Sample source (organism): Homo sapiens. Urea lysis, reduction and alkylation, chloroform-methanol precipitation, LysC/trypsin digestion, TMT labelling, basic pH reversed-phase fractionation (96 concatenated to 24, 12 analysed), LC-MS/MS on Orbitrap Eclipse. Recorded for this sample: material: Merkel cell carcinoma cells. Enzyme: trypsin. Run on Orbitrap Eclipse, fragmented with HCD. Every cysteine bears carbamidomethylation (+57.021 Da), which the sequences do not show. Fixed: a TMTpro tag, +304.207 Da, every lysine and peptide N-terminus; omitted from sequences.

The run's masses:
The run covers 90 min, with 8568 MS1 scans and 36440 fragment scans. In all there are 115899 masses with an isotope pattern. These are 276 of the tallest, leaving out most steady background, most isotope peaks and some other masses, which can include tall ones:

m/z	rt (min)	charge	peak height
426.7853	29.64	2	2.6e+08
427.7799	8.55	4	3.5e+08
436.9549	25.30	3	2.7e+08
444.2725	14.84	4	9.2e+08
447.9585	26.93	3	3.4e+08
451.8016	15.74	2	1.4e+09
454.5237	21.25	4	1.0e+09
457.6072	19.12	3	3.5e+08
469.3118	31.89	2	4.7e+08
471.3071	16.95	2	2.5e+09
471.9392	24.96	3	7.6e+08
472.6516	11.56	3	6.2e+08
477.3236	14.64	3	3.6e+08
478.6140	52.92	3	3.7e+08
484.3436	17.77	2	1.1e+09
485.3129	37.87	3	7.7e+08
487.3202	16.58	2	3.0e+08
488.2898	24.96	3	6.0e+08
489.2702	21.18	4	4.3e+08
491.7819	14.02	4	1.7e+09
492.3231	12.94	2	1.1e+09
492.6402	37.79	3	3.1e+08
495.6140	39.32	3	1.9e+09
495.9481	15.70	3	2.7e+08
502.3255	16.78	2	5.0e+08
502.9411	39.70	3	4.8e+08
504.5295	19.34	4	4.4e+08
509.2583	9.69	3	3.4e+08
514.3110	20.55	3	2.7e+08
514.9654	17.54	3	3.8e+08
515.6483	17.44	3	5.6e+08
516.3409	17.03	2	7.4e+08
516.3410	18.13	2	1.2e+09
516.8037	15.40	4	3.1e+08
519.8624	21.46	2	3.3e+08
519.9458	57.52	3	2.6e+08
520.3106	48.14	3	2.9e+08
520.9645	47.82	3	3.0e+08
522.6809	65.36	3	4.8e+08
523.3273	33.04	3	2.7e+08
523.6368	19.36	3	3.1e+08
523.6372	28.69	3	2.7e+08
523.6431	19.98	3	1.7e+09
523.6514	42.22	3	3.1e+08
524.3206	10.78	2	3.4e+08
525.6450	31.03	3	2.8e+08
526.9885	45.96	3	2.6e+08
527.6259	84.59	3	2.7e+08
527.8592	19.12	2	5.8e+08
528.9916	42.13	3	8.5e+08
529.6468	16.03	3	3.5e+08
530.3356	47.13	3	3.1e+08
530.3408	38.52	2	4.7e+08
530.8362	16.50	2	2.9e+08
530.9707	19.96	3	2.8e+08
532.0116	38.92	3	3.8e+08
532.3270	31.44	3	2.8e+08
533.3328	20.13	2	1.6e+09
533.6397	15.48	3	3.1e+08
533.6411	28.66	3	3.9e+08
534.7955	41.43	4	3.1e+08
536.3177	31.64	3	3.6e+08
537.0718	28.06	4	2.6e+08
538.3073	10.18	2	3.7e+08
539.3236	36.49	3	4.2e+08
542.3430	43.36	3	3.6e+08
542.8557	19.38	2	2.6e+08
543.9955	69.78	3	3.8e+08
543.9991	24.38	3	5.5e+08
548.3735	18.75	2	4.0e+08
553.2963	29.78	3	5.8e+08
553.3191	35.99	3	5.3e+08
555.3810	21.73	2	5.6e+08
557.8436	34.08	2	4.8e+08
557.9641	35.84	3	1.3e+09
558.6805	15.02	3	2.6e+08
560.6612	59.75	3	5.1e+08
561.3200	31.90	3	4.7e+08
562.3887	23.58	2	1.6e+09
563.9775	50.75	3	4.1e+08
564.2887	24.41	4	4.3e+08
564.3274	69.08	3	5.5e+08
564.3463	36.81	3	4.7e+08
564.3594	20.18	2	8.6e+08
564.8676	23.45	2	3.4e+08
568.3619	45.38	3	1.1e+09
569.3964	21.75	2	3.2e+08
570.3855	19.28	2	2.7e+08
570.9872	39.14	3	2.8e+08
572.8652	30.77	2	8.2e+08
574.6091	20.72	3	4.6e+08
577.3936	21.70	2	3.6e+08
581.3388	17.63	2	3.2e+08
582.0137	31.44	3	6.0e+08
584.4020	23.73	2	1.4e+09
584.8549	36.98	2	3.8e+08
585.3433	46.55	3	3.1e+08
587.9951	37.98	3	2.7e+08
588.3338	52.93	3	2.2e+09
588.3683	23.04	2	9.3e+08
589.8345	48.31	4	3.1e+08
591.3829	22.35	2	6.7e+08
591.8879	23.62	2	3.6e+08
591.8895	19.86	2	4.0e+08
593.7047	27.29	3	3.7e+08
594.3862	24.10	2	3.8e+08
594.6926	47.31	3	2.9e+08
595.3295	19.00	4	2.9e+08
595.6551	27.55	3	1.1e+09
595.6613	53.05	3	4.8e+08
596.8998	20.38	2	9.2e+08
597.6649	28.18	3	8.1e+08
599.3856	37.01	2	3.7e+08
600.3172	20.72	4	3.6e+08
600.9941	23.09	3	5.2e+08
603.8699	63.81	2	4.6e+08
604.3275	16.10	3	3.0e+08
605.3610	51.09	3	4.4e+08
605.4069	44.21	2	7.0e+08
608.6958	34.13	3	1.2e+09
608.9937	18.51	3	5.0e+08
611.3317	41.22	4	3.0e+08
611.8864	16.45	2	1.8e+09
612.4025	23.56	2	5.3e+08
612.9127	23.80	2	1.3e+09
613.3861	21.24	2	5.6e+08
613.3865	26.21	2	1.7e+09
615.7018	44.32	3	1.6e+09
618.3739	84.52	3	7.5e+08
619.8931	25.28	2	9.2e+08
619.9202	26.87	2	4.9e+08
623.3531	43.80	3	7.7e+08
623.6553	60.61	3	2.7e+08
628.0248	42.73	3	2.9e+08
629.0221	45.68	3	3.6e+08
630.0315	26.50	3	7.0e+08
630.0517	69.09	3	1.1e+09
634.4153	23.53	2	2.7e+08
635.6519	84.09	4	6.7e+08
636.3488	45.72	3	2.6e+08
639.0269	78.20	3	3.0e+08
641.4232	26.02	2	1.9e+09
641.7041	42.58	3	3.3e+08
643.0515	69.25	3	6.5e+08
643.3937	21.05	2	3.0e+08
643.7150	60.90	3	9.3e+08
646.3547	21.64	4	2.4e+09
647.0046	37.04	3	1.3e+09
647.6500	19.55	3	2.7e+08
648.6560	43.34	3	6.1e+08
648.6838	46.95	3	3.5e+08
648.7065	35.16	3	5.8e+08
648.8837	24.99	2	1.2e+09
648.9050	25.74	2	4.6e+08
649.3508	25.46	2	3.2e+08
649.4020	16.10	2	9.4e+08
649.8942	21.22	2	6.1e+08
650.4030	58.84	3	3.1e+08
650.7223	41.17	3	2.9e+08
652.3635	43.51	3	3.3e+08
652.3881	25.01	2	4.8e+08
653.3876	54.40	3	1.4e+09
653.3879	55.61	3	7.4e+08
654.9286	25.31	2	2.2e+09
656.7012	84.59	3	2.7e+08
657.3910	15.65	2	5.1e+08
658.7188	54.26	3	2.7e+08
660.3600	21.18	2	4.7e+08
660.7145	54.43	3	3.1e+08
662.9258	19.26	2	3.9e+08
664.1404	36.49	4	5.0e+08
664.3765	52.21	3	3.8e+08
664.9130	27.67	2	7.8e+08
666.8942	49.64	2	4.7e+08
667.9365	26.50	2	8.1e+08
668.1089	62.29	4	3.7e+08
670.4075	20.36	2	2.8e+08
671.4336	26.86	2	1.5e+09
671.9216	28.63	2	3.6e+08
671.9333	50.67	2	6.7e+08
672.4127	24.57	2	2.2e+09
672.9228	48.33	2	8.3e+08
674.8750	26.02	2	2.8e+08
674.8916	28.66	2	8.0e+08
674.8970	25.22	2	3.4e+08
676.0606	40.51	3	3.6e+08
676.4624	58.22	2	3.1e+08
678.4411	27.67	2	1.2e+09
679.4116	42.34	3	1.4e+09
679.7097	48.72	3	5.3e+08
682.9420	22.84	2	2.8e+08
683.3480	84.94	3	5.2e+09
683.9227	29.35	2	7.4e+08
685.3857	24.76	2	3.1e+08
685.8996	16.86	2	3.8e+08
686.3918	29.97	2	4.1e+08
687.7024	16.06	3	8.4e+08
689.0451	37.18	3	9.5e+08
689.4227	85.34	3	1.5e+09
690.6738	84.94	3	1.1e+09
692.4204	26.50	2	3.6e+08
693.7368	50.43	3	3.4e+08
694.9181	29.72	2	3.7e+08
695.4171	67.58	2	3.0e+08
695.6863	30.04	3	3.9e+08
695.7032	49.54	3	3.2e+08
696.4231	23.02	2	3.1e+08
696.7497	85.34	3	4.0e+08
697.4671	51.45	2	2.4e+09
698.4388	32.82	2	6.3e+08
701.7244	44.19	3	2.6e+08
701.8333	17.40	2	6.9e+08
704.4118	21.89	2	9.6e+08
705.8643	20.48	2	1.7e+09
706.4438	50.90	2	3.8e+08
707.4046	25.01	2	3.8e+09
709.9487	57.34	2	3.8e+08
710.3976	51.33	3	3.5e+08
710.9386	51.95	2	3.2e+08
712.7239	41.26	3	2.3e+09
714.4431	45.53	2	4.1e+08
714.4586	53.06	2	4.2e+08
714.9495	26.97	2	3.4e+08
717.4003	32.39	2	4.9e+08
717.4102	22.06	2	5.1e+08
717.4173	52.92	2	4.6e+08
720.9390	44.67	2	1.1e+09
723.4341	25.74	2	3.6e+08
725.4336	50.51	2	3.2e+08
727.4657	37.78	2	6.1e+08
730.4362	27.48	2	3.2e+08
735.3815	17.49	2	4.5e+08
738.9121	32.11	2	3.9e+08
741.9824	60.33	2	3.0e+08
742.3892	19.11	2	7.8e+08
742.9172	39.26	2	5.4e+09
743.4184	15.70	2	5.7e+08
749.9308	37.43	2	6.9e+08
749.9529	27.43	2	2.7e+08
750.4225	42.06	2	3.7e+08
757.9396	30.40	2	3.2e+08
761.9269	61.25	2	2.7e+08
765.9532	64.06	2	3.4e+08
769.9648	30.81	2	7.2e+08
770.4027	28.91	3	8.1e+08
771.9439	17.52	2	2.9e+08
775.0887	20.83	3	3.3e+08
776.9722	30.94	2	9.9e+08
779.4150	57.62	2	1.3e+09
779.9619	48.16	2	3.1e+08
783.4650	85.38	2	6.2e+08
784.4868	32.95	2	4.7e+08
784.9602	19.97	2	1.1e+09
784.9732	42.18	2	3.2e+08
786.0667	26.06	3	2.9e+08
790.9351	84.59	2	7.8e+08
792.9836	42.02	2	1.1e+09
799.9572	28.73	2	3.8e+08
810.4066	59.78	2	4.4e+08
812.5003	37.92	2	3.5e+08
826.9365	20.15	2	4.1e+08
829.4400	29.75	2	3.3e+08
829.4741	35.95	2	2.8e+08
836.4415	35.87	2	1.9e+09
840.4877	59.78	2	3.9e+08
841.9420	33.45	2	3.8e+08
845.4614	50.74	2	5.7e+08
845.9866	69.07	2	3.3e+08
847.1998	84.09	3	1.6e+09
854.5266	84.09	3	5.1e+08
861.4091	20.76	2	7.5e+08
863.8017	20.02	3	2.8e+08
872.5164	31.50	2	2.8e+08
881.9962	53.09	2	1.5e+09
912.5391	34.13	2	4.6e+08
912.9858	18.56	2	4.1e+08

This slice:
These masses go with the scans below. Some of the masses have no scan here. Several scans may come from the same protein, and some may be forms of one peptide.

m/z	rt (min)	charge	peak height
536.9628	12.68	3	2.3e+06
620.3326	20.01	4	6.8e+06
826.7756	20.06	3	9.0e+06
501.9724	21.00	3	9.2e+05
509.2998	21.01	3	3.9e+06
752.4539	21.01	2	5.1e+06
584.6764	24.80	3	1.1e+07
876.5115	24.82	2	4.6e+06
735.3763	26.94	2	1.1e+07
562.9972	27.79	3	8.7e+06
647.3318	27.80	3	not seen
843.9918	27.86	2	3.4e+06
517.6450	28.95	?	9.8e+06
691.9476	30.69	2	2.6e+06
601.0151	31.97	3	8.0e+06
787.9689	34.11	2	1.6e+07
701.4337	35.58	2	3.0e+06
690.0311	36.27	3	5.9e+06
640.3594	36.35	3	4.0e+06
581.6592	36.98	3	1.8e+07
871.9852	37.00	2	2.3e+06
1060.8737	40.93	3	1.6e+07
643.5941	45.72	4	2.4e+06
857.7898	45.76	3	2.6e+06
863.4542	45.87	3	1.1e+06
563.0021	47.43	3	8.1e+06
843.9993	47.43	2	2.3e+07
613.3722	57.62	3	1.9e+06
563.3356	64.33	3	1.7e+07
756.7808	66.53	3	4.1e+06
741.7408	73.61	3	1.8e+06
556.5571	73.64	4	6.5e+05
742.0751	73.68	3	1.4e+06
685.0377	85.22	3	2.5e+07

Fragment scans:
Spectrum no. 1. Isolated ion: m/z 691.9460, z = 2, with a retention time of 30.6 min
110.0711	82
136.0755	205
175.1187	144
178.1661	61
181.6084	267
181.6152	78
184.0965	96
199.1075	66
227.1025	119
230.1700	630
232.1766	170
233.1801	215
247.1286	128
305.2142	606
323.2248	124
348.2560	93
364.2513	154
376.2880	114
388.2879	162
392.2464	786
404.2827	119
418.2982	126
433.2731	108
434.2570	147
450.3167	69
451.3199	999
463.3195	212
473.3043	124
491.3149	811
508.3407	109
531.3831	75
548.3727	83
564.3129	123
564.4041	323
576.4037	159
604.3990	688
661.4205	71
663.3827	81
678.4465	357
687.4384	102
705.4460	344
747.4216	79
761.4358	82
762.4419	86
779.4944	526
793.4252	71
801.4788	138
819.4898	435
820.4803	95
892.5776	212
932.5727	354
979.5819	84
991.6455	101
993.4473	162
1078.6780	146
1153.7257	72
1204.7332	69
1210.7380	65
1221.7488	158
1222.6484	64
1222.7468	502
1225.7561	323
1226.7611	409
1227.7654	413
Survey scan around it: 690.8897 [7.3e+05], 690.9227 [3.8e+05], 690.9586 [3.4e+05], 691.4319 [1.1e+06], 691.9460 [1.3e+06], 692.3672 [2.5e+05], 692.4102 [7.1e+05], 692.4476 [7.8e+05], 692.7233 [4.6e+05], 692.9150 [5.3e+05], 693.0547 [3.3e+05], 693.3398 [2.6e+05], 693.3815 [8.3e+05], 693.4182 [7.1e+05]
Identified fragments: 451.3199 (y1), 564.4041 (y2), 678.4465 (y3), 779.4944 (y4), 892.5776 (y5), 991.6455 (y6), 392.2464 (b1), 491.3149 (b2), 604.3990 (b3), 705.4460 (b4), 819.4898 (b5), 932.5727 (b6), 661.4205 (y3-NH3), 473.3043 (b2-H2O), 687.4384 (b4-H2O), 801.4788 (b5-H2O), 364.2513 (a1), 463.3195 (a2), 576.4037 (a3), 305.2142 (intact tag)
Top hit: SVITNLK
Probability correct: 99%

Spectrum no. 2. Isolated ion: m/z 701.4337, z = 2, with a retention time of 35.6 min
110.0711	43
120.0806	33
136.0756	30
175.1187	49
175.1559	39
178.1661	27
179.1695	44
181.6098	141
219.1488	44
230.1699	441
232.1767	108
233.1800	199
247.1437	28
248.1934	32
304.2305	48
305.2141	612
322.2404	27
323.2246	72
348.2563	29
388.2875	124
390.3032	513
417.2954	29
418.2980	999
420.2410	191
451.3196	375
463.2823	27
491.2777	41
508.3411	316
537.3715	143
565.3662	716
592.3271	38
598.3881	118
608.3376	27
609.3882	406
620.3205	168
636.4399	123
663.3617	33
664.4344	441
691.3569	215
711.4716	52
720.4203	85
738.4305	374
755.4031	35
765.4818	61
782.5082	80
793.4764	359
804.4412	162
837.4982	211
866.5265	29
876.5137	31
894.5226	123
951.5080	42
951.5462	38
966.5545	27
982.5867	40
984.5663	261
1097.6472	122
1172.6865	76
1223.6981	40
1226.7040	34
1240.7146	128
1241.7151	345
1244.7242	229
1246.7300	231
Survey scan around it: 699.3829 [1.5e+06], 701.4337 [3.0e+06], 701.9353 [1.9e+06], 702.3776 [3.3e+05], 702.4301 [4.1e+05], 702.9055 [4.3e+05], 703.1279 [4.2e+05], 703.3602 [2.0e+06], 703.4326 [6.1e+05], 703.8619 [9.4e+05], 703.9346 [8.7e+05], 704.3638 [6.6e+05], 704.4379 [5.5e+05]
Identified fragments: 451.3196 (y1), 508.3411 (y2), 609.3882 (y3), 738.4305 (y4), 837.4982 (y5), 984.5663 (y6), 418.2980 (b1), 565.3662 (b2), 664.4344 (b3), 793.4764 (b4), 894.5226 (b5), 951.5462 (b6), 720.4203 (y4-H2O), 966.5545 (y6-H2O), 876.5137 (b5-H2O), 390.3032 (a1), 537.3715 (a2), 636.4399 (a3), 765.4818 (a4), 866.5265 (a5), 219.1488 (internal FV-CO), 247.1437 (internal FV), 120.0806 (imm F), 305.2141 (intact tag)
Top hit: LFVETGK
Probability correct: 99%
Probable second peptide in the scan: DAEALFK, charge 2, m/z 701.42; its peaks: 491.2777 (b2), 598.3881 (y2), 620.3205 (b3), 691.3569 (b4), 711.4716 (y3), 782.5082 (y4), 804.4412 (b5), 951.5080 (b6), 982.5867 (y6)

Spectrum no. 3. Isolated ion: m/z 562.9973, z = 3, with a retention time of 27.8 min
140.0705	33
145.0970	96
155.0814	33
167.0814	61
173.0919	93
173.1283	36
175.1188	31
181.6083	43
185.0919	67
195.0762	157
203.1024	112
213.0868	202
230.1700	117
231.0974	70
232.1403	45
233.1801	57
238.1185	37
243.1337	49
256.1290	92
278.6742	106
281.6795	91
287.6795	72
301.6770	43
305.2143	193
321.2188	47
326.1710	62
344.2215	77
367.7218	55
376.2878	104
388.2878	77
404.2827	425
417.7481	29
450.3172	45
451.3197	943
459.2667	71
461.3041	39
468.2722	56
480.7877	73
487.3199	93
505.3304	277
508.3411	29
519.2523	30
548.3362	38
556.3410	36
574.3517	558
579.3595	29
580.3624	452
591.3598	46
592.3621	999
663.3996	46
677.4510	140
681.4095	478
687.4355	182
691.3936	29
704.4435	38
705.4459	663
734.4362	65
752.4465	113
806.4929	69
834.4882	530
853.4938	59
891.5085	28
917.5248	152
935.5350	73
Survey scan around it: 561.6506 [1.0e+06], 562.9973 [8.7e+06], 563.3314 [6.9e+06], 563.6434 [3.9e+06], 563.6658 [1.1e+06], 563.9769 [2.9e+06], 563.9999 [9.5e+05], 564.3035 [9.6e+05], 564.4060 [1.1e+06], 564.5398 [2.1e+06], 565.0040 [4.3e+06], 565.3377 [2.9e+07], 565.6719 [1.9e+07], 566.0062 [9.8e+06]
Identified fragments: 451.3197 (y1), 580.3624 (y2), 681.4095 (y3), 752.4465 (y4), 853.4938 (y5), 404.2827 (b1), 505.3304 (b2), 592.3621 (b3), 705.4459 (b4), 834.4882 (b5), 935.5350 (b6), 281.6795 (y2-H2O++), 663.3996 (y3-H2O), 734.4362 (y4-H2O), 367.7218 (y4-H2O++), 487.3199 (b2-H2O), 574.3517 (b3-H2O), 687.4355 (b4-H2O), 917.5248 (b6-H2O), 376.2878 (a1), 677.4510 (a4), 806.4929 (a5), 145.0970 (internal TA-CO), 155.0814 (internal TA-H2O), 173.0919 (internal TA), 203.1024 (internal ET-CO), 213.0868 (internal ET-H2O), 231.0974 (internal ET), 243.1337 (internal LE), 305.2143 (intact tag)
Top hit: VTSLETATEK
Probability correct: 99%

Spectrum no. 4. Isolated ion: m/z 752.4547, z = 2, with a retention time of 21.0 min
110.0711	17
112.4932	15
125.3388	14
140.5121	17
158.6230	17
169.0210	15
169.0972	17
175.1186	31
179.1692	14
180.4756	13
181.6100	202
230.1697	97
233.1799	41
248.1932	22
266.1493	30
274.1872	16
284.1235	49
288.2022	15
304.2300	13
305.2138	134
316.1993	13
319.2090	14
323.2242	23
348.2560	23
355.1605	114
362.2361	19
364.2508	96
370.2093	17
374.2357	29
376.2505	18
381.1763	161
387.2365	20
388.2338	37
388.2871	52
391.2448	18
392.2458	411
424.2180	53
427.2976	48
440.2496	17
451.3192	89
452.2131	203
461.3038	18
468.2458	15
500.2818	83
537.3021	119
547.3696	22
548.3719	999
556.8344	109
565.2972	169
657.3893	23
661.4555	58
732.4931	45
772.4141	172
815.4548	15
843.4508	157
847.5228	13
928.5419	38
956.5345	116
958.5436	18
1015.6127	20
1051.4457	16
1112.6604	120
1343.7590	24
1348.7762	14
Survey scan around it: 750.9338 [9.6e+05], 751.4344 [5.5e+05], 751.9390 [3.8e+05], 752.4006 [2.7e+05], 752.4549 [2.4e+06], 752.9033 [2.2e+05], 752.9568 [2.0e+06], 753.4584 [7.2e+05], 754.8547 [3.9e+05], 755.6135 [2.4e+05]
Identified fragments: 451.3192 (y1), 548.3719 (y2), 661.4555 (y3), 732.4931 (y4), 847.5228 (y5), 1015.6127 (y7), 1112.6604 (y8), 556.8344 (y8++), 392.2458 (b1), 657.3893 (b4), 772.4141 (b5), 843.4508 (b6), 956.5345 (b7), 364.2508 (a1), 461.3038 (a2), 815.4548 (a6), 928.5419 (a7), 169.0972 (internal PA), 266.1493 (internal PPA), 284.1235 (internal PAD), 355.1605 (internal PADA), 381.1763 (internal PPAD), 452.2131 (internal PPADA), 468.2458 (internal PADAI), 565.2972 (internal PPADAI), 305.2138 (intact tag)
Top hit: SPPADAIPK
Probability correct: 99%

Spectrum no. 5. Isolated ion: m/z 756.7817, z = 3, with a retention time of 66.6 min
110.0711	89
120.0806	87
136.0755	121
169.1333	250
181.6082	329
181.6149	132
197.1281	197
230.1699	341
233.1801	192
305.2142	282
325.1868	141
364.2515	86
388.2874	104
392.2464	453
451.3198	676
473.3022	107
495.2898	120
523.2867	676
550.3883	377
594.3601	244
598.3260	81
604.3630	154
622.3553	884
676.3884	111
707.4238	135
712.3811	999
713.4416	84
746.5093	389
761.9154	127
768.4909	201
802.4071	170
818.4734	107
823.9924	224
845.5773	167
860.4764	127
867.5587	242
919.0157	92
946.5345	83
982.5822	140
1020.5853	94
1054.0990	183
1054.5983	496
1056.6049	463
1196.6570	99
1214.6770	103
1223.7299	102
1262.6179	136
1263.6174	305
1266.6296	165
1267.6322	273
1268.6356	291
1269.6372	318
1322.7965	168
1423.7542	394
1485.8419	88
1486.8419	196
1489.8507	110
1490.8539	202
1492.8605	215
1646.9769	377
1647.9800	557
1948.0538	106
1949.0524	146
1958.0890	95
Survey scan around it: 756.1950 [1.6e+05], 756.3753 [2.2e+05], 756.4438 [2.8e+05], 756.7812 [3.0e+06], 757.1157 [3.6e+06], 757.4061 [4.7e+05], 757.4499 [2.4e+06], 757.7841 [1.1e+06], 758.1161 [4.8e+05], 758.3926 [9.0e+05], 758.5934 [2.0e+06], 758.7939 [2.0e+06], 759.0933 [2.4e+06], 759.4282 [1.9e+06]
Identified fragments: 451.3198 (y1), 550.3883 (y2), 746.5093 (y4), 845.5773 (y5), 982.5822 (y6), 1223.7299 (y8), 1322.7965 (y9), 1646.9769 (y12), 823.9924 (y12++), 392.2464 (b1), 523.2867 (b2), 622.3553 (b3), 818.4734 (b5), 946.5345 (b6), 1423.7542 (b10), 364.2515 (a1), 495.2898 (a2), 594.3601 (a3), 325.1868 (internal PVQ), 305.2142 (intact tag), 1647.9800 (y12 iso1)
Top hit: SMVPVQVQLDVPVVK plus a sodium ion in place of a proton (+21.982 Da), site not determined
Probability correct: 90%

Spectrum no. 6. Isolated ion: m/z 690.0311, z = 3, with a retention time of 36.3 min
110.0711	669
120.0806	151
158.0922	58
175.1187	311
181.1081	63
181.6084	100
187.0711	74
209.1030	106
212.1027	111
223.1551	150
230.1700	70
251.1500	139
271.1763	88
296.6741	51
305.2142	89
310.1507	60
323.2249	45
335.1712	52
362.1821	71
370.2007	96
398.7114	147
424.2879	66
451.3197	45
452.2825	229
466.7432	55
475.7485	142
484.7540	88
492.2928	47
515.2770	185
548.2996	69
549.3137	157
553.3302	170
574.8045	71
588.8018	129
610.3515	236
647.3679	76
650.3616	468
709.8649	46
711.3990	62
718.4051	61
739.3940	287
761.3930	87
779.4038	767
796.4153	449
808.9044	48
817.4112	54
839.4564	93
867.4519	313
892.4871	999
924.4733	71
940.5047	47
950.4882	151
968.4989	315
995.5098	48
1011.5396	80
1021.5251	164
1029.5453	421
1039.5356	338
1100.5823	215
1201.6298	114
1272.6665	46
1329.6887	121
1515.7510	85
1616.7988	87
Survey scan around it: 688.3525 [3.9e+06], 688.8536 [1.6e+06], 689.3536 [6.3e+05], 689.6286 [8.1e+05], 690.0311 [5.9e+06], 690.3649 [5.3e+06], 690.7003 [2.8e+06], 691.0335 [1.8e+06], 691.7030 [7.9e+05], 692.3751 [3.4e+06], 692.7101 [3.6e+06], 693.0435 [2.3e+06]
Identified fragments: 175.1187 (y1), 492.2928 (y4), 549.3137 (y5), 650.3616 (y6), 779.4038 (y7), 892.4871 (y8), 1029.5453 (y9), 515.2770 (y9++), 1100.5823 (y10), 1201.6298 (y11), 1272.6665 (y12), 1329.6887 (y13), 1515.7510 (y15), 1616.7988 (y16), 808.9044 (y16++), 452.2825 (b1), 553.3302 (b2), 610.3515 (b3), 739.3940 (b4), 796.4153 (b5), 867.4519 (b6), 968.4989 (b7), 1039.5356 (b8), 588.8018 (b9++), 709.8649 (b11++), 817.4112 (b14++), 158.0922 (y1-NH3), 271.1763 (y2-NH3), 761.3930 (y7-H2O), 1011.5396 (y9-H2O), 950.4882 (b7-H2O), 1021.5251 (b8-H2O), 424.2879 (a1), 711.3990 (a4), 839.4564 (a6), 940.5047 (a7), 181.1081 (internal AH-CO), 187.0711 (internal GE), 209.1030 (internal AH), 223.1551 (internal HL-CO), 251.1500 (internal HL), 310.1507 (internal TAH), 110.0711 (imm H), 120.0806 (imm F), 305.2142 (intact tag)
Top hit: FTGEGATAHLETGGFIR
Probability correct: 99%

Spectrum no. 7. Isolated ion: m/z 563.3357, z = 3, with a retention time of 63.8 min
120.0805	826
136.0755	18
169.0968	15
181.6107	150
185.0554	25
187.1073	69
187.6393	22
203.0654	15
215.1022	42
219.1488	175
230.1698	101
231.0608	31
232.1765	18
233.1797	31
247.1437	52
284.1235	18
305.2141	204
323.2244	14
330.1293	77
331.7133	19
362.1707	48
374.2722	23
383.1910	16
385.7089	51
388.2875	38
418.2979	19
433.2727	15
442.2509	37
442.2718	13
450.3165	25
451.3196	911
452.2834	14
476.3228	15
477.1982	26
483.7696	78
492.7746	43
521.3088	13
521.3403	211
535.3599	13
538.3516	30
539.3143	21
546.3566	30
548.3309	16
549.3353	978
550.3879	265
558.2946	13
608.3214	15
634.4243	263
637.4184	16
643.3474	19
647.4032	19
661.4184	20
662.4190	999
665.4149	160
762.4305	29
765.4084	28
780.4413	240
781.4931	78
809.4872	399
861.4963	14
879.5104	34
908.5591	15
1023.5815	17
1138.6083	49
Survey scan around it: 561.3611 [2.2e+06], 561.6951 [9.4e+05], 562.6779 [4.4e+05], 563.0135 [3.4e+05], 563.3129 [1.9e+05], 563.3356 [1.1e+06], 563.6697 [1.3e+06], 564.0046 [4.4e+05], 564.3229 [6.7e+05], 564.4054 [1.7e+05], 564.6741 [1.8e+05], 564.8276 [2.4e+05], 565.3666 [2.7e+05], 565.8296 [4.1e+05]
Identified fragments: 451.3196 (y1), 550.3879 (y2), 665.4149 (y3), 780.4413 (y4), 879.5104 (y5), 549.3353 (b2), 662.4190 (b3), 809.4872 (b4), 908.5591 (b5), 1023.5815 (b6), 1138.6083 (b7), 647.4032 (y3-H2O), 762.4305 (y4-H2O), 861.4963 (y5-H2O), 374.2722 (a1), 521.3403 (a2), 634.4243 (a3), 781.4931 (a4), 187.1073 (internal VD-CO), 203.0654 (internal DD-CO), 215.1022 (internal VD), 219.1488 (internal FV-CO), 231.0608 (internal DD), 247.1437 (internal FV), 330.1293 (internal VDD), 362.1707 (internal FVD), 477.1982 (internal FVDD), 120.0805 (imm F), 305.2141 (intact tag)
Top hit: PFIFVDDVK
Probability correct: 99%

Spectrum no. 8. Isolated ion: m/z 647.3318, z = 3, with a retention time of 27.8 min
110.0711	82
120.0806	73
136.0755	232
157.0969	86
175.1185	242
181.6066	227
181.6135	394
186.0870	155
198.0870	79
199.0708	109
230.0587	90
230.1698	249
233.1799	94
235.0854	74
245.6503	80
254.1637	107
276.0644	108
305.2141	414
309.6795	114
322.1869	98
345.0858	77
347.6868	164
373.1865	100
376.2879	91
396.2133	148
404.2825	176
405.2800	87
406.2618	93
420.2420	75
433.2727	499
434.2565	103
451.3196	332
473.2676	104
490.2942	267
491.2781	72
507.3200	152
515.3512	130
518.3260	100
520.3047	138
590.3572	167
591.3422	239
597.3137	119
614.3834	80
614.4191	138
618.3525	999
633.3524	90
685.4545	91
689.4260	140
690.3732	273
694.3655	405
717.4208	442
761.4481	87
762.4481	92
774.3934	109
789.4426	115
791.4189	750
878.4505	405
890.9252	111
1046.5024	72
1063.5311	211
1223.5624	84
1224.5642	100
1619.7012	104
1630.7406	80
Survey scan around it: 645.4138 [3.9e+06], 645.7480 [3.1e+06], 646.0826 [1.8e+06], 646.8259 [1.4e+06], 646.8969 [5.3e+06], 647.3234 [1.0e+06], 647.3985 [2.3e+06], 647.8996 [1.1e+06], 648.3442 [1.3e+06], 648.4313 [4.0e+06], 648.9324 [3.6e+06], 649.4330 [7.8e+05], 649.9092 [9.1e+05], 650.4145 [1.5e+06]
Identified fragments: 175.1185 (y1), 322.1869 (y2), 597.3137 (y4), 694.3655 (y5), 347.6868 (y5++), 791.4189 (y6), 396.2133 (y6++), 878.4505 (y7), 1063.5311 (y9), 1223.5624 (y10), 433.2727 (b1), 490.2942 (b2), 618.3525 (b3), 717.4208 (b4), 774.3934 (y6-NH3), 1046.5024 (y9-NH3), 473.2676 (b2-NH3), 405.2800 (a1), 590.3572 (a3), 689.4260 (a4), 186.0870 (internal GQ), 373.1865 (internal PFQ), 120.0806 (imm F), 305.2141 (intact tag), 1224.5642 (y10 iso1)
Top hit: QGQVCGQSPPFQFR
Probability correct: 99%

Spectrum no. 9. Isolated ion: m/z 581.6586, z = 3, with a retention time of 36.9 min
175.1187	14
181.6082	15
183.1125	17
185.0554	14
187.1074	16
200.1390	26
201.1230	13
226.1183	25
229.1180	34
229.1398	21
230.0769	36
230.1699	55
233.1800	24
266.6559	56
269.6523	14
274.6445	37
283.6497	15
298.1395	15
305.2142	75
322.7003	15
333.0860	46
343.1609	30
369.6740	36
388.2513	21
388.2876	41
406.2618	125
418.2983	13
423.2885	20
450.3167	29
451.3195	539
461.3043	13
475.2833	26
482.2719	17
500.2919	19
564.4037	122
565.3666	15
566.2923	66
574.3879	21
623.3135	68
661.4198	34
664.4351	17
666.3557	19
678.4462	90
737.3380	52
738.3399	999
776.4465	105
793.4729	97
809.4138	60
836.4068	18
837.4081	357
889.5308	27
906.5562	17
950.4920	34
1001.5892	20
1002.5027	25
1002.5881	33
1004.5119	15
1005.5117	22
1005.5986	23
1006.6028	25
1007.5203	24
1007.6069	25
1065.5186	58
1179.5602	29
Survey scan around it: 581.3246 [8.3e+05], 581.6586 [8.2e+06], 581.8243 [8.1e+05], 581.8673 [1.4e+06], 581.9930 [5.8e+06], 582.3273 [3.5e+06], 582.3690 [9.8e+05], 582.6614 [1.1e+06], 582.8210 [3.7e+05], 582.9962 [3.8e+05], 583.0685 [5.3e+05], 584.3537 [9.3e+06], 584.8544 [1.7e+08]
Identified fragments: 451.3195 (y1), 564.4037 (y2), 678.4462 (y3), 793.4729 (y4), 906.5562 (y5), 406.2618 (b1), 566.2923 (b2), 623.3135 (b3), 738.3399 (b4), 837.4081 (b5), 950.4920 (b6), 1065.5186 (b7), 1179.5602 (b8), 661.4198 (y3-NH3), 776.4465 (y4-NH3), 889.5308 (y5-NH3), 809.4138 (a5), 201.1230 (internal LD-CO), 229.1180 (internal LD), 230.0769 (internal DN), 333.0860 (internal CGD), 343.1609 (internal LDN), 305.2142 (intact tag)
Top hit: TCGDVLDNLK
Probability correct: 99%

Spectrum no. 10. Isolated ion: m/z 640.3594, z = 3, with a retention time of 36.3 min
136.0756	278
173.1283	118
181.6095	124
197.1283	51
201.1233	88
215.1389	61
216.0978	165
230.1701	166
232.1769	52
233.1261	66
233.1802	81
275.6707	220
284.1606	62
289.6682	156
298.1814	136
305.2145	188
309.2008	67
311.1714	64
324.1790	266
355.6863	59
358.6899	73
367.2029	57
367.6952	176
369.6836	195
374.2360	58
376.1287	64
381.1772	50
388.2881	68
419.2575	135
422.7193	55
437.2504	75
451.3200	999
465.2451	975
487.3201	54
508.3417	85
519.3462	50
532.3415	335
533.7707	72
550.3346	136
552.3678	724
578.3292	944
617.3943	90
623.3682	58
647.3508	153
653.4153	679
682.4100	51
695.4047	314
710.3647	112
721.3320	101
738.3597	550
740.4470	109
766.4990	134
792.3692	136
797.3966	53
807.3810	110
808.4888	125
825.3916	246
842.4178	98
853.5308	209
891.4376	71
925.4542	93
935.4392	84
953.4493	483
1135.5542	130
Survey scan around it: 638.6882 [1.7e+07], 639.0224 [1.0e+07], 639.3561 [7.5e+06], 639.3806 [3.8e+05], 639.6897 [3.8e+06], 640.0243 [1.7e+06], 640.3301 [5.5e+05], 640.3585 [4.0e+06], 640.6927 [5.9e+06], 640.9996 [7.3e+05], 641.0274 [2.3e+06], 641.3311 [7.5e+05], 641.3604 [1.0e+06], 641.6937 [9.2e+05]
Identified fragments: 451.3200 (y1), 552.3678 (y2), 653.4153 (y3), 766.4990 (y4), 853.5308 (y5), 465.2451 (b1), 578.3292 (b2), 738.3597 (b3), 825.3916 (b4), 953.4493 (b5), 807.3810 (b4-H2O), 935.4392 (b5-H2O), 1135.5542 (b7-H2O), 437.2504 (a1), 550.3346 (a2), 710.3647 (a3), 797.3966 (a4), 925.4542 (a5), 173.1283 (internal LS-CO), 197.1283 (internal LT-H2O), 201.1233 (internal LS), 215.1389 (internal LT), 216.0978 (internal SQ), 376.1287 (internal CSQ), 305.2145 (intact tag)
Top hit: CICSQLSLTTK
Probability correct: 99%

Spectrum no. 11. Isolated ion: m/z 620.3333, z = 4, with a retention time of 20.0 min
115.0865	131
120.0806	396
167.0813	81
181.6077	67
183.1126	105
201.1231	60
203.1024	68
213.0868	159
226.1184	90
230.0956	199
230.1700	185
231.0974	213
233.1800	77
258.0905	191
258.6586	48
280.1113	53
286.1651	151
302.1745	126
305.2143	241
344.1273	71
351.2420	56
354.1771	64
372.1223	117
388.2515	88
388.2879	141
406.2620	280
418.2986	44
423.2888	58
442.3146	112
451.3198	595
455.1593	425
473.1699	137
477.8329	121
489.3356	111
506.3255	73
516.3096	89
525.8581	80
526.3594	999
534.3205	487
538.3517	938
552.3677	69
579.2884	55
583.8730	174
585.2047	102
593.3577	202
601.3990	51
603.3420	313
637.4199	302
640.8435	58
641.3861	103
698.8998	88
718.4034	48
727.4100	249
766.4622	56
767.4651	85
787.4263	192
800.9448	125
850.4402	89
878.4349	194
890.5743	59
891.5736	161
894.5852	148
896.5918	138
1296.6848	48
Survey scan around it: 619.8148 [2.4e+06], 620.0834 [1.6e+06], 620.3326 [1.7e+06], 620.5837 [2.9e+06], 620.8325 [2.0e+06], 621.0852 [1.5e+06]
Identified fragments: 451.3198 (y1), 442.3146 (y2++), 477.8329 (y3++), 526.3594 (y4++), 351.2420 (y4+++), 583.8730 (y5++), 641.3861 (y6++), 698.8998 (y7++), 727.4100 (y8++), 800.9448 (y9++), 406.2620 (b1), 534.3205 (b2), 718.4034 (b4), 878.4349 (b5), 516.3096 (b2-H2O), 603.3420 (b3-H2O), 506.3255 (a2), 593.3577 (a3), 850.4402 (a5), 213.0868 (internal DP), 230.0956 (internal PC-CO), 258.0905 (internal PC), 601.3990 (internal PAK), 120.0806 (imm F), 305.2143 (intact tag)
Top hit: TQSPCFGDDDPAKK
Probability correct: 99%

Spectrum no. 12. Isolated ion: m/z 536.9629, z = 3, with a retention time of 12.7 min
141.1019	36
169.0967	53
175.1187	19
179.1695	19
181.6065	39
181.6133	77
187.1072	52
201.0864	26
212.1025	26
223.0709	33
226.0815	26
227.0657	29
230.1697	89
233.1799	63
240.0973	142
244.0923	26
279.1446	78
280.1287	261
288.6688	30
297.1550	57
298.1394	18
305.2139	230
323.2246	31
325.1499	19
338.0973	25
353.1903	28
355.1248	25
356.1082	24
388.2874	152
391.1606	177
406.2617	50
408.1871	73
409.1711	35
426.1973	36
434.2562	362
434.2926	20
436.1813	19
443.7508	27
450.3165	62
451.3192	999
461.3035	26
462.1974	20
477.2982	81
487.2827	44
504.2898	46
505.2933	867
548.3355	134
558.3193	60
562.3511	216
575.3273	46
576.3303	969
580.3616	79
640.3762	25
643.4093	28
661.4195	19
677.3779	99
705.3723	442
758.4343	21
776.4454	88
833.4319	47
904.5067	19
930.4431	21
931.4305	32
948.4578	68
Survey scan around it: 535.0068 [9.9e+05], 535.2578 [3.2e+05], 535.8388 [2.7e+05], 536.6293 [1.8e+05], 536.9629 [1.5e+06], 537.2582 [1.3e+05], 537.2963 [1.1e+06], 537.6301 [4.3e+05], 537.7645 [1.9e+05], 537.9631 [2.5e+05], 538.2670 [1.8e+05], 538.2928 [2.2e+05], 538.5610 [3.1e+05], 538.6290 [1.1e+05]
Identified fragments: 451.3192 (y1), 562.3511 (y2), 661.4195 (y3), 776.4454 (y4), 904.5067 (y5), 434.2562 (b1), 505.2933 (b2), 576.3303 (b3), 705.3723 (b4), 833.4319 (b5), 948.4578 (b6), 434.2926 (y1-NH3), 643.4093 (y3-H2O), 758.4343 (y4-H2O), 443.7508 (y5-H2O++), 487.2827 (b2-H2O), 558.3193 (b3-H2O), 930.4431 (b6-H2O), 931.4305 (b6-NH3), 406.2617 (a1), 477.2982 (a2), 548.3355 (a3), 677.3779 (a4), 201.0864 (internal AE), 244.0923 (internal QD), 305.2139 (intact tag)
Top hit: EAAEQDVE(-h2o)K
Probability correct: 75%

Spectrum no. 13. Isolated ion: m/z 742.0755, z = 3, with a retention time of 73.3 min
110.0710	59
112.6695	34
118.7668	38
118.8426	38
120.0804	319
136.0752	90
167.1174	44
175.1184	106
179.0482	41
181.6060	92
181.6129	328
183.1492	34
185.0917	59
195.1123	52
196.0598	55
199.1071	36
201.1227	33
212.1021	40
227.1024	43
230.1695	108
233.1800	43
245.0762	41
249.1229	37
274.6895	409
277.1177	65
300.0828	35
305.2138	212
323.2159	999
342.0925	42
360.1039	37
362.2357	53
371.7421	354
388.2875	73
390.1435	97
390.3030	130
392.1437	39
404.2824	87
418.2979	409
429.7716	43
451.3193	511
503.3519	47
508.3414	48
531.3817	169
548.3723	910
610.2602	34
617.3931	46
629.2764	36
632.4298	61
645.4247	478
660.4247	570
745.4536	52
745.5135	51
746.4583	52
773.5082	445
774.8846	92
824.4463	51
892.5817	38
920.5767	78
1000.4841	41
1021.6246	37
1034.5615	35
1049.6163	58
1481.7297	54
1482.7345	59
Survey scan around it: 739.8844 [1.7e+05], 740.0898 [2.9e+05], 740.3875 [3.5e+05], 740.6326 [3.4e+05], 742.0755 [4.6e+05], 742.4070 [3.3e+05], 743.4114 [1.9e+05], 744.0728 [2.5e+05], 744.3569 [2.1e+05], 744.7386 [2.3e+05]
Identified fragments: 451.3193 (y1), 548.3723 (y2), 274.6895 (y2++), 645.4247 (y3), 323.2159 (y3++), 371.7421 (y4++), 418.2979 (b1), 531.3817 (b2), 660.4247 (b3), 773.5082 (b4), 920.5767 (b5), 1049.6163 (b6), 1481.7297 (b10), 390.3030 (a1), 632.4298 (a3), 745.5135 (a4), 892.5817 (a5), 1021.6246 (a6), 167.1174 (internal PP-CO), 195.1123 (internal PP), 245.0762 (internal ED), 249.1229 (internal FE-CO), 277.1177 (internal FE), 342.0925 (internal EDD-H2O), 360.1039 (internal EDD), 392.1437 (internal FED), 120.0804 (imm F), 305.2138 (intact tag), 1482.7345 (b10 iso1)
Top hit: LLELFEDDSDPPPK selected as M+1
Probability correct: 99%

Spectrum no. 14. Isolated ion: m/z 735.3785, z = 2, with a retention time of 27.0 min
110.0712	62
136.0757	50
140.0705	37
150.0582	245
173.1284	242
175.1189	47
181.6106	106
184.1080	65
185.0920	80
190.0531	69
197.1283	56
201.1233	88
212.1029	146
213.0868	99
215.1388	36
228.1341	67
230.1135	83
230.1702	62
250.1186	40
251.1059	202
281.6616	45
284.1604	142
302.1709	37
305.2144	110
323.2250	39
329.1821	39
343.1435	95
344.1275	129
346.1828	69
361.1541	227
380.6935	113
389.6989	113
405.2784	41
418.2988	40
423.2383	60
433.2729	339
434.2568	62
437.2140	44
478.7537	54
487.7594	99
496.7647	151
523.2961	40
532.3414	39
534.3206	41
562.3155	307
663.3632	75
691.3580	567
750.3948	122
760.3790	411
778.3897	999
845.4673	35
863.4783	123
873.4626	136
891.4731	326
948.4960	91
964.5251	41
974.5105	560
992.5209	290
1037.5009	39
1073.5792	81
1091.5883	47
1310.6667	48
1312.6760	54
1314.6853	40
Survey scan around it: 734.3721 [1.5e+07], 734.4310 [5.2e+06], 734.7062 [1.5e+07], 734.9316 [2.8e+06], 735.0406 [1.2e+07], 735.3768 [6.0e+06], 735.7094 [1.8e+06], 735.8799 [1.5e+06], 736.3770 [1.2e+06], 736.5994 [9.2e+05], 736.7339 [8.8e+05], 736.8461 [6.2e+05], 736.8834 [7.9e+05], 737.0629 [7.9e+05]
Identified fragments: 150.0582 (y1), 251.1059 (y2), 433.2729 (b1), 562.3155 (b2), 691.3580 (b3), 778.3897 (b4), 891.4731 (b5), 992.5209 (b6), 1091.5883 (b7), 361.1541 (y3-H2O), 760.3790 (b4-H2O), 873.4626 (b5-H2O), 974.5105 (b6-H2O), 1073.5792 (b7-H2O), 405.2784 (a1), 534.3206 (a2), 663.3632 (a3), 750.3948 (a4), 863.4783 (a5), 964.5251 (a6), 173.1284 (internal SI-CO), 197.1283 (internal IT-H2O), 201.1233 (internal SI), 212.1029 (internal QT-H2O), 215.1388 (internal IT), 228.1341 (internal VQ), 230.1135 (internal QT), 284.1604 (internal SIT-H2O), 302.1709 (internal SIT), 329.1821 (internal TVQ), 305.2144 (intact tag)
Top hit: QEESITVQTM
Probability correct: 99%

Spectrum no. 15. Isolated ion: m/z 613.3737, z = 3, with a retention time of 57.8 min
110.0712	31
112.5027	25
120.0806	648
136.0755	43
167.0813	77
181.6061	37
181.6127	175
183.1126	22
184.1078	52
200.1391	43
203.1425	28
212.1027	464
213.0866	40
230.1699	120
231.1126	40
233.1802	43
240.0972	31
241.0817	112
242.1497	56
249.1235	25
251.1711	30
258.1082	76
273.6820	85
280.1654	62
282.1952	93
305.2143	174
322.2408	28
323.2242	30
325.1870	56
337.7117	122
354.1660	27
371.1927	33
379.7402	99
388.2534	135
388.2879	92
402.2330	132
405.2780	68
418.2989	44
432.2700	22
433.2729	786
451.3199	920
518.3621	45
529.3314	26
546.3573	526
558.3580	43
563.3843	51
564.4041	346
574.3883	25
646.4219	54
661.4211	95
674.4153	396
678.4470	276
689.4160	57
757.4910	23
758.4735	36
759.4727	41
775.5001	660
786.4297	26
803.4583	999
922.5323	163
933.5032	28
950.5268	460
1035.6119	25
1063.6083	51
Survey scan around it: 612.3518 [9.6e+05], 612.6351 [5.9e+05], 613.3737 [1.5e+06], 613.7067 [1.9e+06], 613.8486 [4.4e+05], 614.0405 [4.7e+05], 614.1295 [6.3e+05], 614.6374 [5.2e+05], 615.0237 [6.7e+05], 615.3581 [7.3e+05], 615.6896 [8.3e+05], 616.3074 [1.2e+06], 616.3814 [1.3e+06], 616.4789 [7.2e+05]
Identified fragments: 451.3199 (y1), 564.4041 (y2), 678.4470 (y3), 775.5001 (y4), 388.2534 (y4++), 433.2729 (b1), 546.3573 (b2), 674.4153 (b3), 803.4583 (b4), 950.5268 (b5), 1063.6083 (b6), 661.4211 (y3-NH3), 757.4910 (y4-H2O), 758.4735 (y4-NH3), 379.7402 (y4-NH3++), 529.3314 (b2-NH3), 786.4297 (b4-NH3), 933.5032 (b5-NH3), 405.2780 (a1), 518.3621 (a2), 646.4219 (a3), 922.5323 (a5), 1035.6119 (a6), 184.1078 (internal PN-CO), 212.1027 (internal PN), 240.0972 (internal QE-H2O), 242.1497 (internal LQ), 258.1082 (internal QE), 325.1870 (internal IPN), 371.1927 (internal LQE), 120.0806 (imm F), 305.2143 (intact tag)
Top hit: QLQEFIPNIK
Probability correct: 99%

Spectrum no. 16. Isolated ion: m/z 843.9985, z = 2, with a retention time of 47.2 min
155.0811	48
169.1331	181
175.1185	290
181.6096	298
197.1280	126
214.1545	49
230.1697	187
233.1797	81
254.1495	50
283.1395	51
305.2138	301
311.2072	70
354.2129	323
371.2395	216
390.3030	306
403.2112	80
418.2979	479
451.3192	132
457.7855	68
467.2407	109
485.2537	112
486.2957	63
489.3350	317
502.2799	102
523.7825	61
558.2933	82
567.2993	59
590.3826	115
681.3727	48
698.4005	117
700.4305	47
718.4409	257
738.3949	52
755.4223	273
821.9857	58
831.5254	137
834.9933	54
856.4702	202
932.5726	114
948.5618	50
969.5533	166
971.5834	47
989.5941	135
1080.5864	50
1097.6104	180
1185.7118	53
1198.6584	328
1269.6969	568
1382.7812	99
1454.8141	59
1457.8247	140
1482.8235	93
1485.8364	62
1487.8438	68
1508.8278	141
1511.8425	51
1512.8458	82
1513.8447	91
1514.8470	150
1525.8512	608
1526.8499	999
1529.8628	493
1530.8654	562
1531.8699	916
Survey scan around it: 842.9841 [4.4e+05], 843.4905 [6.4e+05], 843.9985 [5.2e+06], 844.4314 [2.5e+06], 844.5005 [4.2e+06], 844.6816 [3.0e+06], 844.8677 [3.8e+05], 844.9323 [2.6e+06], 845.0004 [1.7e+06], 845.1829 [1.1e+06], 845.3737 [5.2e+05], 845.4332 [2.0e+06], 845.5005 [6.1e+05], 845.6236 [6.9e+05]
Identified fragments: 175.1185 (y1), 371.2395 (y3), 502.2799 (y4), 698.4005 (y6), 755.4223 (y7), 856.4702 (y8), 969.5533 (y9), 1097.6104 (y10), 1198.6584 (y11), 1269.6969 (y12), 418.2979 (b1), 489.3350 (b2), 590.3826 (b3), 718.4409 (b4), 831.5254 (b5), 932.5726 (b6), 989.5941 (b7), 1185.7118 (b9), 354.2129 (y3-NH3), 485.2537 (y4-NH3), 681.3727 (y6-NH3), 738.3949 (y7-NH3), 1080.5864 (y10-NH3), 700.4305 (b4-H2O), 971.5834 (b7-H2O), 390.3030 (a1), 834.9933 (p-H2O++), 155.0811 (internal GP), 169.1331 (internal PV-CO), 197.1280 (internal PV), 254.1495 (internal GPV), 305.2138 (intact tag)
Top hit: LATQLTGPVMPVR
Probability correct: 99%

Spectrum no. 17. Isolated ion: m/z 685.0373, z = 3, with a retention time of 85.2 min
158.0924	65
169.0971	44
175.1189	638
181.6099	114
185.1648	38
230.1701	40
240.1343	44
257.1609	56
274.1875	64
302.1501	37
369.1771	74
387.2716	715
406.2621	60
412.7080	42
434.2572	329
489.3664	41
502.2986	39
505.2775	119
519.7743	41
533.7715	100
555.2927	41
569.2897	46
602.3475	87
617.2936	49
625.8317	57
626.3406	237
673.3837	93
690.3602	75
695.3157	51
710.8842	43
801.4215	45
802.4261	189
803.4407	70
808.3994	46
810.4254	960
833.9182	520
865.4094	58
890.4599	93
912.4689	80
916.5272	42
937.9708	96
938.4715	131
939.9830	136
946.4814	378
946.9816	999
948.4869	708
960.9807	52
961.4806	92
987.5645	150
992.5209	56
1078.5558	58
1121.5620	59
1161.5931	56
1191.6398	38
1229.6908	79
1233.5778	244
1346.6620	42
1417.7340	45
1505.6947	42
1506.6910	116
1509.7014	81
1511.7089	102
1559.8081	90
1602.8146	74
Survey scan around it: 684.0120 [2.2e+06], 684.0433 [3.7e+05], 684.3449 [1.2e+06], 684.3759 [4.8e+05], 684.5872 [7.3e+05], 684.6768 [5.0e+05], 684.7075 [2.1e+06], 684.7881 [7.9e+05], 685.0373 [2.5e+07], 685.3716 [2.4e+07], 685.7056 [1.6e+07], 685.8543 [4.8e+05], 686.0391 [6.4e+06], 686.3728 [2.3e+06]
Identified fragments: 175.1189 (y1), 274.1875 (y2), 387.2716 (y3), 502.2986 (y4), 690.3602 (y6), 803.4407 (y7), 916.5272 (y8), 987.5645 (y9), 626.3406 (y11++), 810.4254 (y15++), 434.2572 (b1), 602.3475 (b3), 673.3837 (b4), 802.4261 (b5), 158.0924 (y1-NH3), 257.1609 (y2-NH3), 1121.5620 (y10-NH3), 1602.8146 (y15-NH3), 801.4215 (y15-H2O++), 406.2621 (a1), 169.0971 (internal PA), 240.1343 (internal PAA), 369.1771 (internal PAAE)
Top hit: EPAAEIEALLGMDLVR + a sodium ion in place of a proton (+21.982 Da) (site open)
Probability correct: 90%

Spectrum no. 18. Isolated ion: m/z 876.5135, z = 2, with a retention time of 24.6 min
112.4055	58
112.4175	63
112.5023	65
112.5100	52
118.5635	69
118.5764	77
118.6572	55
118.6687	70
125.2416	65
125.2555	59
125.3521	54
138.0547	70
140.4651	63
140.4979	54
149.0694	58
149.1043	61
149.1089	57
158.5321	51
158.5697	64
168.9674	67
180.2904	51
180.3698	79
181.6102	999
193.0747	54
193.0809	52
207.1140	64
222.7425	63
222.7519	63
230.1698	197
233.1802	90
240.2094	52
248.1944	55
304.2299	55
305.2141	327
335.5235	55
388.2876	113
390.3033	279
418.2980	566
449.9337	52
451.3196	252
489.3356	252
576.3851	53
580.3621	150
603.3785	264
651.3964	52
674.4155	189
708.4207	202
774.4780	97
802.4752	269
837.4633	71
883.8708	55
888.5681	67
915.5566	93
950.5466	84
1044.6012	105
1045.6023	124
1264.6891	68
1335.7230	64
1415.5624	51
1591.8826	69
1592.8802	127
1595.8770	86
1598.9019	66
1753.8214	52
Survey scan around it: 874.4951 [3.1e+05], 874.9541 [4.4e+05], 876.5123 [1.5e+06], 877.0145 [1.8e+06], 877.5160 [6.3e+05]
Identified fragments: 451.3196 (y1), 580.3621 (y2), 651.3964 (y3), 708.4207 (y4), 837.4633 (y5), 950.5466 (y6), 418.2980 (b1), 489.3356 (b2), 603.3785 (b3), 674.4155 (b4), 802.4752 (b5), 915.5566 (b6), 1044.6012 (b7), 390.3033 (a1), 774.4780 (a5), 305.2141 (intact tag), 1045.6023 (b7 iso1)
Top hit: LANAQLEGAEK
Probability correct: 99%

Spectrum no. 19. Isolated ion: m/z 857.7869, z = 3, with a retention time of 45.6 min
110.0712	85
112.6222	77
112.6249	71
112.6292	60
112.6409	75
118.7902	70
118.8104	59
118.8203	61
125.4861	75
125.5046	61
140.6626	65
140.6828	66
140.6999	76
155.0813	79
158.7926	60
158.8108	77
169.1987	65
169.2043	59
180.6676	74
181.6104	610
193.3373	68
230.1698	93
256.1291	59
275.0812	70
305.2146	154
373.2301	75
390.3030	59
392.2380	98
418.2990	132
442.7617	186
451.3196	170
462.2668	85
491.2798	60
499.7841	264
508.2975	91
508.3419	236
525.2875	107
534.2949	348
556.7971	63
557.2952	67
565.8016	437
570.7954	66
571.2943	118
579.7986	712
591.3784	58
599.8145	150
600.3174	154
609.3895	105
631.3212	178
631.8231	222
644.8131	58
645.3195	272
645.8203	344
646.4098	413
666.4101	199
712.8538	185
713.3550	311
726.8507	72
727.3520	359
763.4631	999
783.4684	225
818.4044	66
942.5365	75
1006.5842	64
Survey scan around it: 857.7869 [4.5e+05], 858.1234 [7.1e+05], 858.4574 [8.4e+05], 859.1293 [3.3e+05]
Identified fragments: 451.3196 (y1), 508.3419 (y2), 609.3895 (y3), 666.4101 (y4), 763.4631 (y5), 1006.5842 (y8), 418.2990 (b1), 646.4098 (b3), 783.4684 (b4), 392.2380 (b4++), 442.7617 (b5++), 499.7841 (b7++), 579.7986 (b8++), 645.3195 (b9++), 726.8507 (b10++), 591.3784 (y3-H2O), 373.2301 (y5-H2O++), 462.2668 (b6-H2O++), 570.7954 (b8-H2O++), 390.3030 (a1), 155.0813 (internal PG), 256.1291 (internal PGT), 275.0812 (internal GGC), 110.0712 (imm H), 305.2146 (intact tag), 645.8203 (b9++ iso1)
Top hit: LLDHTGGCMYISGVPGTGK
Probability correct: 99%

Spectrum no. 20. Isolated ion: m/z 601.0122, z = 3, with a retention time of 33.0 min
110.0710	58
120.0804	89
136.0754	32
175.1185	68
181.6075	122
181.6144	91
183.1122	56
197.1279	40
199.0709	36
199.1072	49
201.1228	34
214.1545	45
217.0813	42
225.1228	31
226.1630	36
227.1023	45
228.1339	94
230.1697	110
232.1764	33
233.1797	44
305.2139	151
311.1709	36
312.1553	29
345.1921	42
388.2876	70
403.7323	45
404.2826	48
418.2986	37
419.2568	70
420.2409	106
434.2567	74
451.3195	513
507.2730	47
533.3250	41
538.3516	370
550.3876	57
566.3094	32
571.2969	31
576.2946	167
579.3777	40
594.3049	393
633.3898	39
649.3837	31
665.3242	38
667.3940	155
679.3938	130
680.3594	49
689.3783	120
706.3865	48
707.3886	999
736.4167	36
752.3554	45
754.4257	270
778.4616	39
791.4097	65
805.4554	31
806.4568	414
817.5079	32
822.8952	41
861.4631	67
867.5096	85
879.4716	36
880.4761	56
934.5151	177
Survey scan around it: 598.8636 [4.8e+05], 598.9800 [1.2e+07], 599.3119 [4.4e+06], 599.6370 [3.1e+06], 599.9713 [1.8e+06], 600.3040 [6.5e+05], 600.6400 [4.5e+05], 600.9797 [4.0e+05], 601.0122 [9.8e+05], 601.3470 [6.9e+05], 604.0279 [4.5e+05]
Identified fragments: 451.3195 (y1), 226.1630 (y1++), 538.3516 (y2), 667.3940 (y3), 754.4257 (y4), 867.5096 (y5), 434.2567 (y5++), 420.2409 (b1), 507.2730 (b2), 594.3049 (b3), 707.3886 (b4), 806.4568 (b5), 934.5151 (b6), 649.3837 (y3-H2O), 736.4167 (y4-H2O), 576.2946 (b3-H2O), 689.3783 (b4-H2O), 566.3094 (a3), 679.3938 (a4), 778.4616 (a5), 183.1122 (internal SL-H2O), 199.0709 (internal SE-H2O), 201.1228 (internal SL), 217.0813 (internal SE), 228.1339 (internal VQ), 305.2139 (intact tag)
Top hit: DSSLVQLSESK
Probability correct: 99%

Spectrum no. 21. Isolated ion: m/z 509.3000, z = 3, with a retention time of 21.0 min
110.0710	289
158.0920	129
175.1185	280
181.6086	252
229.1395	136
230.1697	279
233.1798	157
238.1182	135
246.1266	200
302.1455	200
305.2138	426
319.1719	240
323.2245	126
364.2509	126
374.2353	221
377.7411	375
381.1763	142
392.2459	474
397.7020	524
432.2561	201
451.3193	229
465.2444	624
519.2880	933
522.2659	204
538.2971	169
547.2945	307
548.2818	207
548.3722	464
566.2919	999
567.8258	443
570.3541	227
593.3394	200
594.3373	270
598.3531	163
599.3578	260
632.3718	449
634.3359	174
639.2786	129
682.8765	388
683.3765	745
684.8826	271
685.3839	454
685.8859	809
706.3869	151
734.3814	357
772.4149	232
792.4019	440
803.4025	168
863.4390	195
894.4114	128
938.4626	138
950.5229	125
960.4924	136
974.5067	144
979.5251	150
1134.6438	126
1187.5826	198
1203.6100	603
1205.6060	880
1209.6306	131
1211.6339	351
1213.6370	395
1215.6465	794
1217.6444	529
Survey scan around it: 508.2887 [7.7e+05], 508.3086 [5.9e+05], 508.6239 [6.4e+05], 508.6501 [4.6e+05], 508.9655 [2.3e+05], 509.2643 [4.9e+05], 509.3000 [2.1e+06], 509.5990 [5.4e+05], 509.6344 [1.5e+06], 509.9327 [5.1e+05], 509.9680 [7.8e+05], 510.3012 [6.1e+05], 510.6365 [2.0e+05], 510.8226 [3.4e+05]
Identified fragments: none made
Top hit: no peptide assigned

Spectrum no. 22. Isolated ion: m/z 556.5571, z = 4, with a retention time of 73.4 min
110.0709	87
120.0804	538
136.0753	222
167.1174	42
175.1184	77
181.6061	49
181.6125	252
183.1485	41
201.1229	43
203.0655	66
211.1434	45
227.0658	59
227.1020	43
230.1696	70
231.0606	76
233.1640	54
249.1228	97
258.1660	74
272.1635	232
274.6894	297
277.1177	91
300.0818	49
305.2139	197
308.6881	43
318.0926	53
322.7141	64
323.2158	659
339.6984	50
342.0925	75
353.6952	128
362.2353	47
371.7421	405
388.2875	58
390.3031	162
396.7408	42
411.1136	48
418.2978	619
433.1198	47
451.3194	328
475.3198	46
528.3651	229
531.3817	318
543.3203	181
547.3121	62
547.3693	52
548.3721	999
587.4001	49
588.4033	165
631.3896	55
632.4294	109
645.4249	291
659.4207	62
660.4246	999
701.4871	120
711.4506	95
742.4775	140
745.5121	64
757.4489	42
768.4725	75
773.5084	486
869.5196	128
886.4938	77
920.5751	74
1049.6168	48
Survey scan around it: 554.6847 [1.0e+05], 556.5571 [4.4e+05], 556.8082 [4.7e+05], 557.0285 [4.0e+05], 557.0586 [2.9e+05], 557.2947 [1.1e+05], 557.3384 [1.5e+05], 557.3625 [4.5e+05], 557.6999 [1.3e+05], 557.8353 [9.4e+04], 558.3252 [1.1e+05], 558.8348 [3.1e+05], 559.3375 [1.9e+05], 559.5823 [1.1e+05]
Identified fragments: 451.3194 (y1), 548.3721 (y2), 274.6894 (y2++), 645.4249 (y3), 323.2158 (y3++), 742.4775 (y4), 371.7421 (y4++), 418.2978 (b1), 531.3817 (b2), 660.4246 (b3), 773.5084 (b4), 920.5751 (b5), 1049.6168 (b6), 390.3031 (a1), 632.4294 (a3), 745.5121 (a4), 203.0655 (internal DS), 231.0606 (internal DD), 249.1228 (internal FE-CO), 277.1177 (internal FE), 300.0818 (internal DDS-H2O), 318.0926 (internal DDS), 433.1198 (internal DDSD), 120.0804 (imm F), 305.2139 (intact tag)
Top hit: LLELFEDDSDPPPK
Probability correct: 99%

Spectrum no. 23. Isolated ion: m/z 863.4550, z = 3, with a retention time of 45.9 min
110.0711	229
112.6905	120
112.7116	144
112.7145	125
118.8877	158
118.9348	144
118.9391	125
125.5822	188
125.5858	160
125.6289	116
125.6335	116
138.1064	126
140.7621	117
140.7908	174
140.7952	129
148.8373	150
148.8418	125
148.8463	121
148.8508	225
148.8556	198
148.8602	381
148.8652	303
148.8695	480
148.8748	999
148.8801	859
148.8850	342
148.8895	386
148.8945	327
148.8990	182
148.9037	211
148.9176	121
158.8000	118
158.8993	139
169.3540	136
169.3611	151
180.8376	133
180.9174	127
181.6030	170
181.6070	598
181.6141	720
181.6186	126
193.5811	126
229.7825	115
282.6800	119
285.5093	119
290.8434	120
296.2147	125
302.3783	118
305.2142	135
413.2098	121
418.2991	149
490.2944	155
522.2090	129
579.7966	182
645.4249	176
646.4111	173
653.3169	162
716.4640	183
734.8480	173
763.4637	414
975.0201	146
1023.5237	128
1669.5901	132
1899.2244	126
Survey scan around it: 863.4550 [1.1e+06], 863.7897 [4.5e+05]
Identified fragments: 763.4637 (y5), 418.2991 (b1), 646.4111 (b3), 579.7966 (b8++), 653.3169 (b9++), 734.8480 (b10++), 110.0711 (imm H), 305.2142 (intact tag)
Top hit: LLDHTGGCM(ox)YISGVPGTGK selected as M+1
Probability correct: 50%

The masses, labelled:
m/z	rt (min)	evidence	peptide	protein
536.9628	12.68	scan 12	EAAEQDVE(-h2o)K (uncertain)	RPL13, if the peptide is right
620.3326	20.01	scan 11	TQSPCFGDDDPAKK	SCRN1
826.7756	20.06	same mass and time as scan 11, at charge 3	TQSPCFGDDDPAKK	SCRN1
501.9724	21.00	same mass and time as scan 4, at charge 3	SPPADAIPK	RCC1
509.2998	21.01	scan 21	unknown	-
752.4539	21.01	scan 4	SPPADAIPK	RCC1
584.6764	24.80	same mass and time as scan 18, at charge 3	LANAQLEGAEK	CCDC88C
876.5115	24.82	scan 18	LANAQLEGAEK	CCDC88C
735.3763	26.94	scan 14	QEESITVQTM	SCRN1
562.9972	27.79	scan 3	VTSLETATEK	CCDC88C
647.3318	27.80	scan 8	QGQVCGQSPPFQFR	CALCOCO1
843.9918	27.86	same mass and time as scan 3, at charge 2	VTSLETATEK	CCDC88C
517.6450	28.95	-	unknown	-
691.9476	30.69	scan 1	SVITNLK	TTF1
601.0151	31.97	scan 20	DSSLVQLSESK	CALCOCO1
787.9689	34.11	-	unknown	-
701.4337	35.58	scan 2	LFVETGK	MRPS23
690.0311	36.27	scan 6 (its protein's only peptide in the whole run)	FTGEGATAHLETGGFIR	CHDH (rests on one peptide)
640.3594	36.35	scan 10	CICSQLSLTTK	SCRN1
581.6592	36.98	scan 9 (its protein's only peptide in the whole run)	TCGDVLDNLK	SMS (rests on one peptide)
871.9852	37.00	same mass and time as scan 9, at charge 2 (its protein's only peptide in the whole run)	TCGDVLDNLK	SMS (rests on one peptide)
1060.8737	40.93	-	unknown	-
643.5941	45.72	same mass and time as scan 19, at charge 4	LLDHTGGCMYISGVPGTGK	ORC1
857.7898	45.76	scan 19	LLDHTGGCMYISGVPGTGK	ORC1
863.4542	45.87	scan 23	LLDHTGGCM(ox)YISGVPGTGK selected as M+1 (uncertain)	ORC1, if the peptide is right
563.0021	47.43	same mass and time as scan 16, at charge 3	LATQLTGPVMPVR	RPL13
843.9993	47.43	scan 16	LATQLTGPVMPVR	RPL13
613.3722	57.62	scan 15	QLQEFIPNIK	TTF1
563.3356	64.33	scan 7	PFIFVDDVK	SCRN1
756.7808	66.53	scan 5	SMVPVQVQLDVPVVK with a sodium ion in place of a proton (+21.982 Da); the site is not settled	RCC1
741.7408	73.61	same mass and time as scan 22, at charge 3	LLELFEDDSDPPPK	ORC1
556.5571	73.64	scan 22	LLELFEDDSDPPPK	ORC1
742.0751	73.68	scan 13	LLELFEDDSDPPPK selected as M+1	ORC1
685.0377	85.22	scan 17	EPAAEIEALLGMDLVR with a sodium ion in place of a proton (+21.982 Da) (unlocalised)	SCRN1

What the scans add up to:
- Scans 1 and 15: 2 peptides of Transcription termination factor 1 (TTF1, Q15361). These scans cover residues 497-506 and 577-583 of its 905 residues.
- Scans 3 and 18: 2 peptides of Protein Daple (CCDC88C, Q9P219). These scans cover residues 651-660 and 808-818 of its 2028 residues.
- Scans 4 and 5: 2 peptides of Regulator of chromosome condensation (RCC1, P18754). These scans cover residues 11-19 and 162-176 of its 421 residues.
- Scans 7, 10, 11, 14 and 17: 5 peptides of Secernin-1 (SCRN1, Q12765). These scans cover residues 99-114, 186-196, 245-254, 307-315 and 320-333 of its 414 residues.
- Scans 8 and 20: 2 peptides of Calcium-binding and coiled-coil domain-containing protein 1 (CALCOCO1, Q9P1Z2). These scans cover residues 106-119 and 459-469 of its 691 residues.
- Scans 13, 19 and 22: 2 peptides of Origin recognition complex subunit 1 (ORC1, Q13415). These scans cover residues 68-81 and 522-540 of its 861 residues. Scan 23 may belong here too.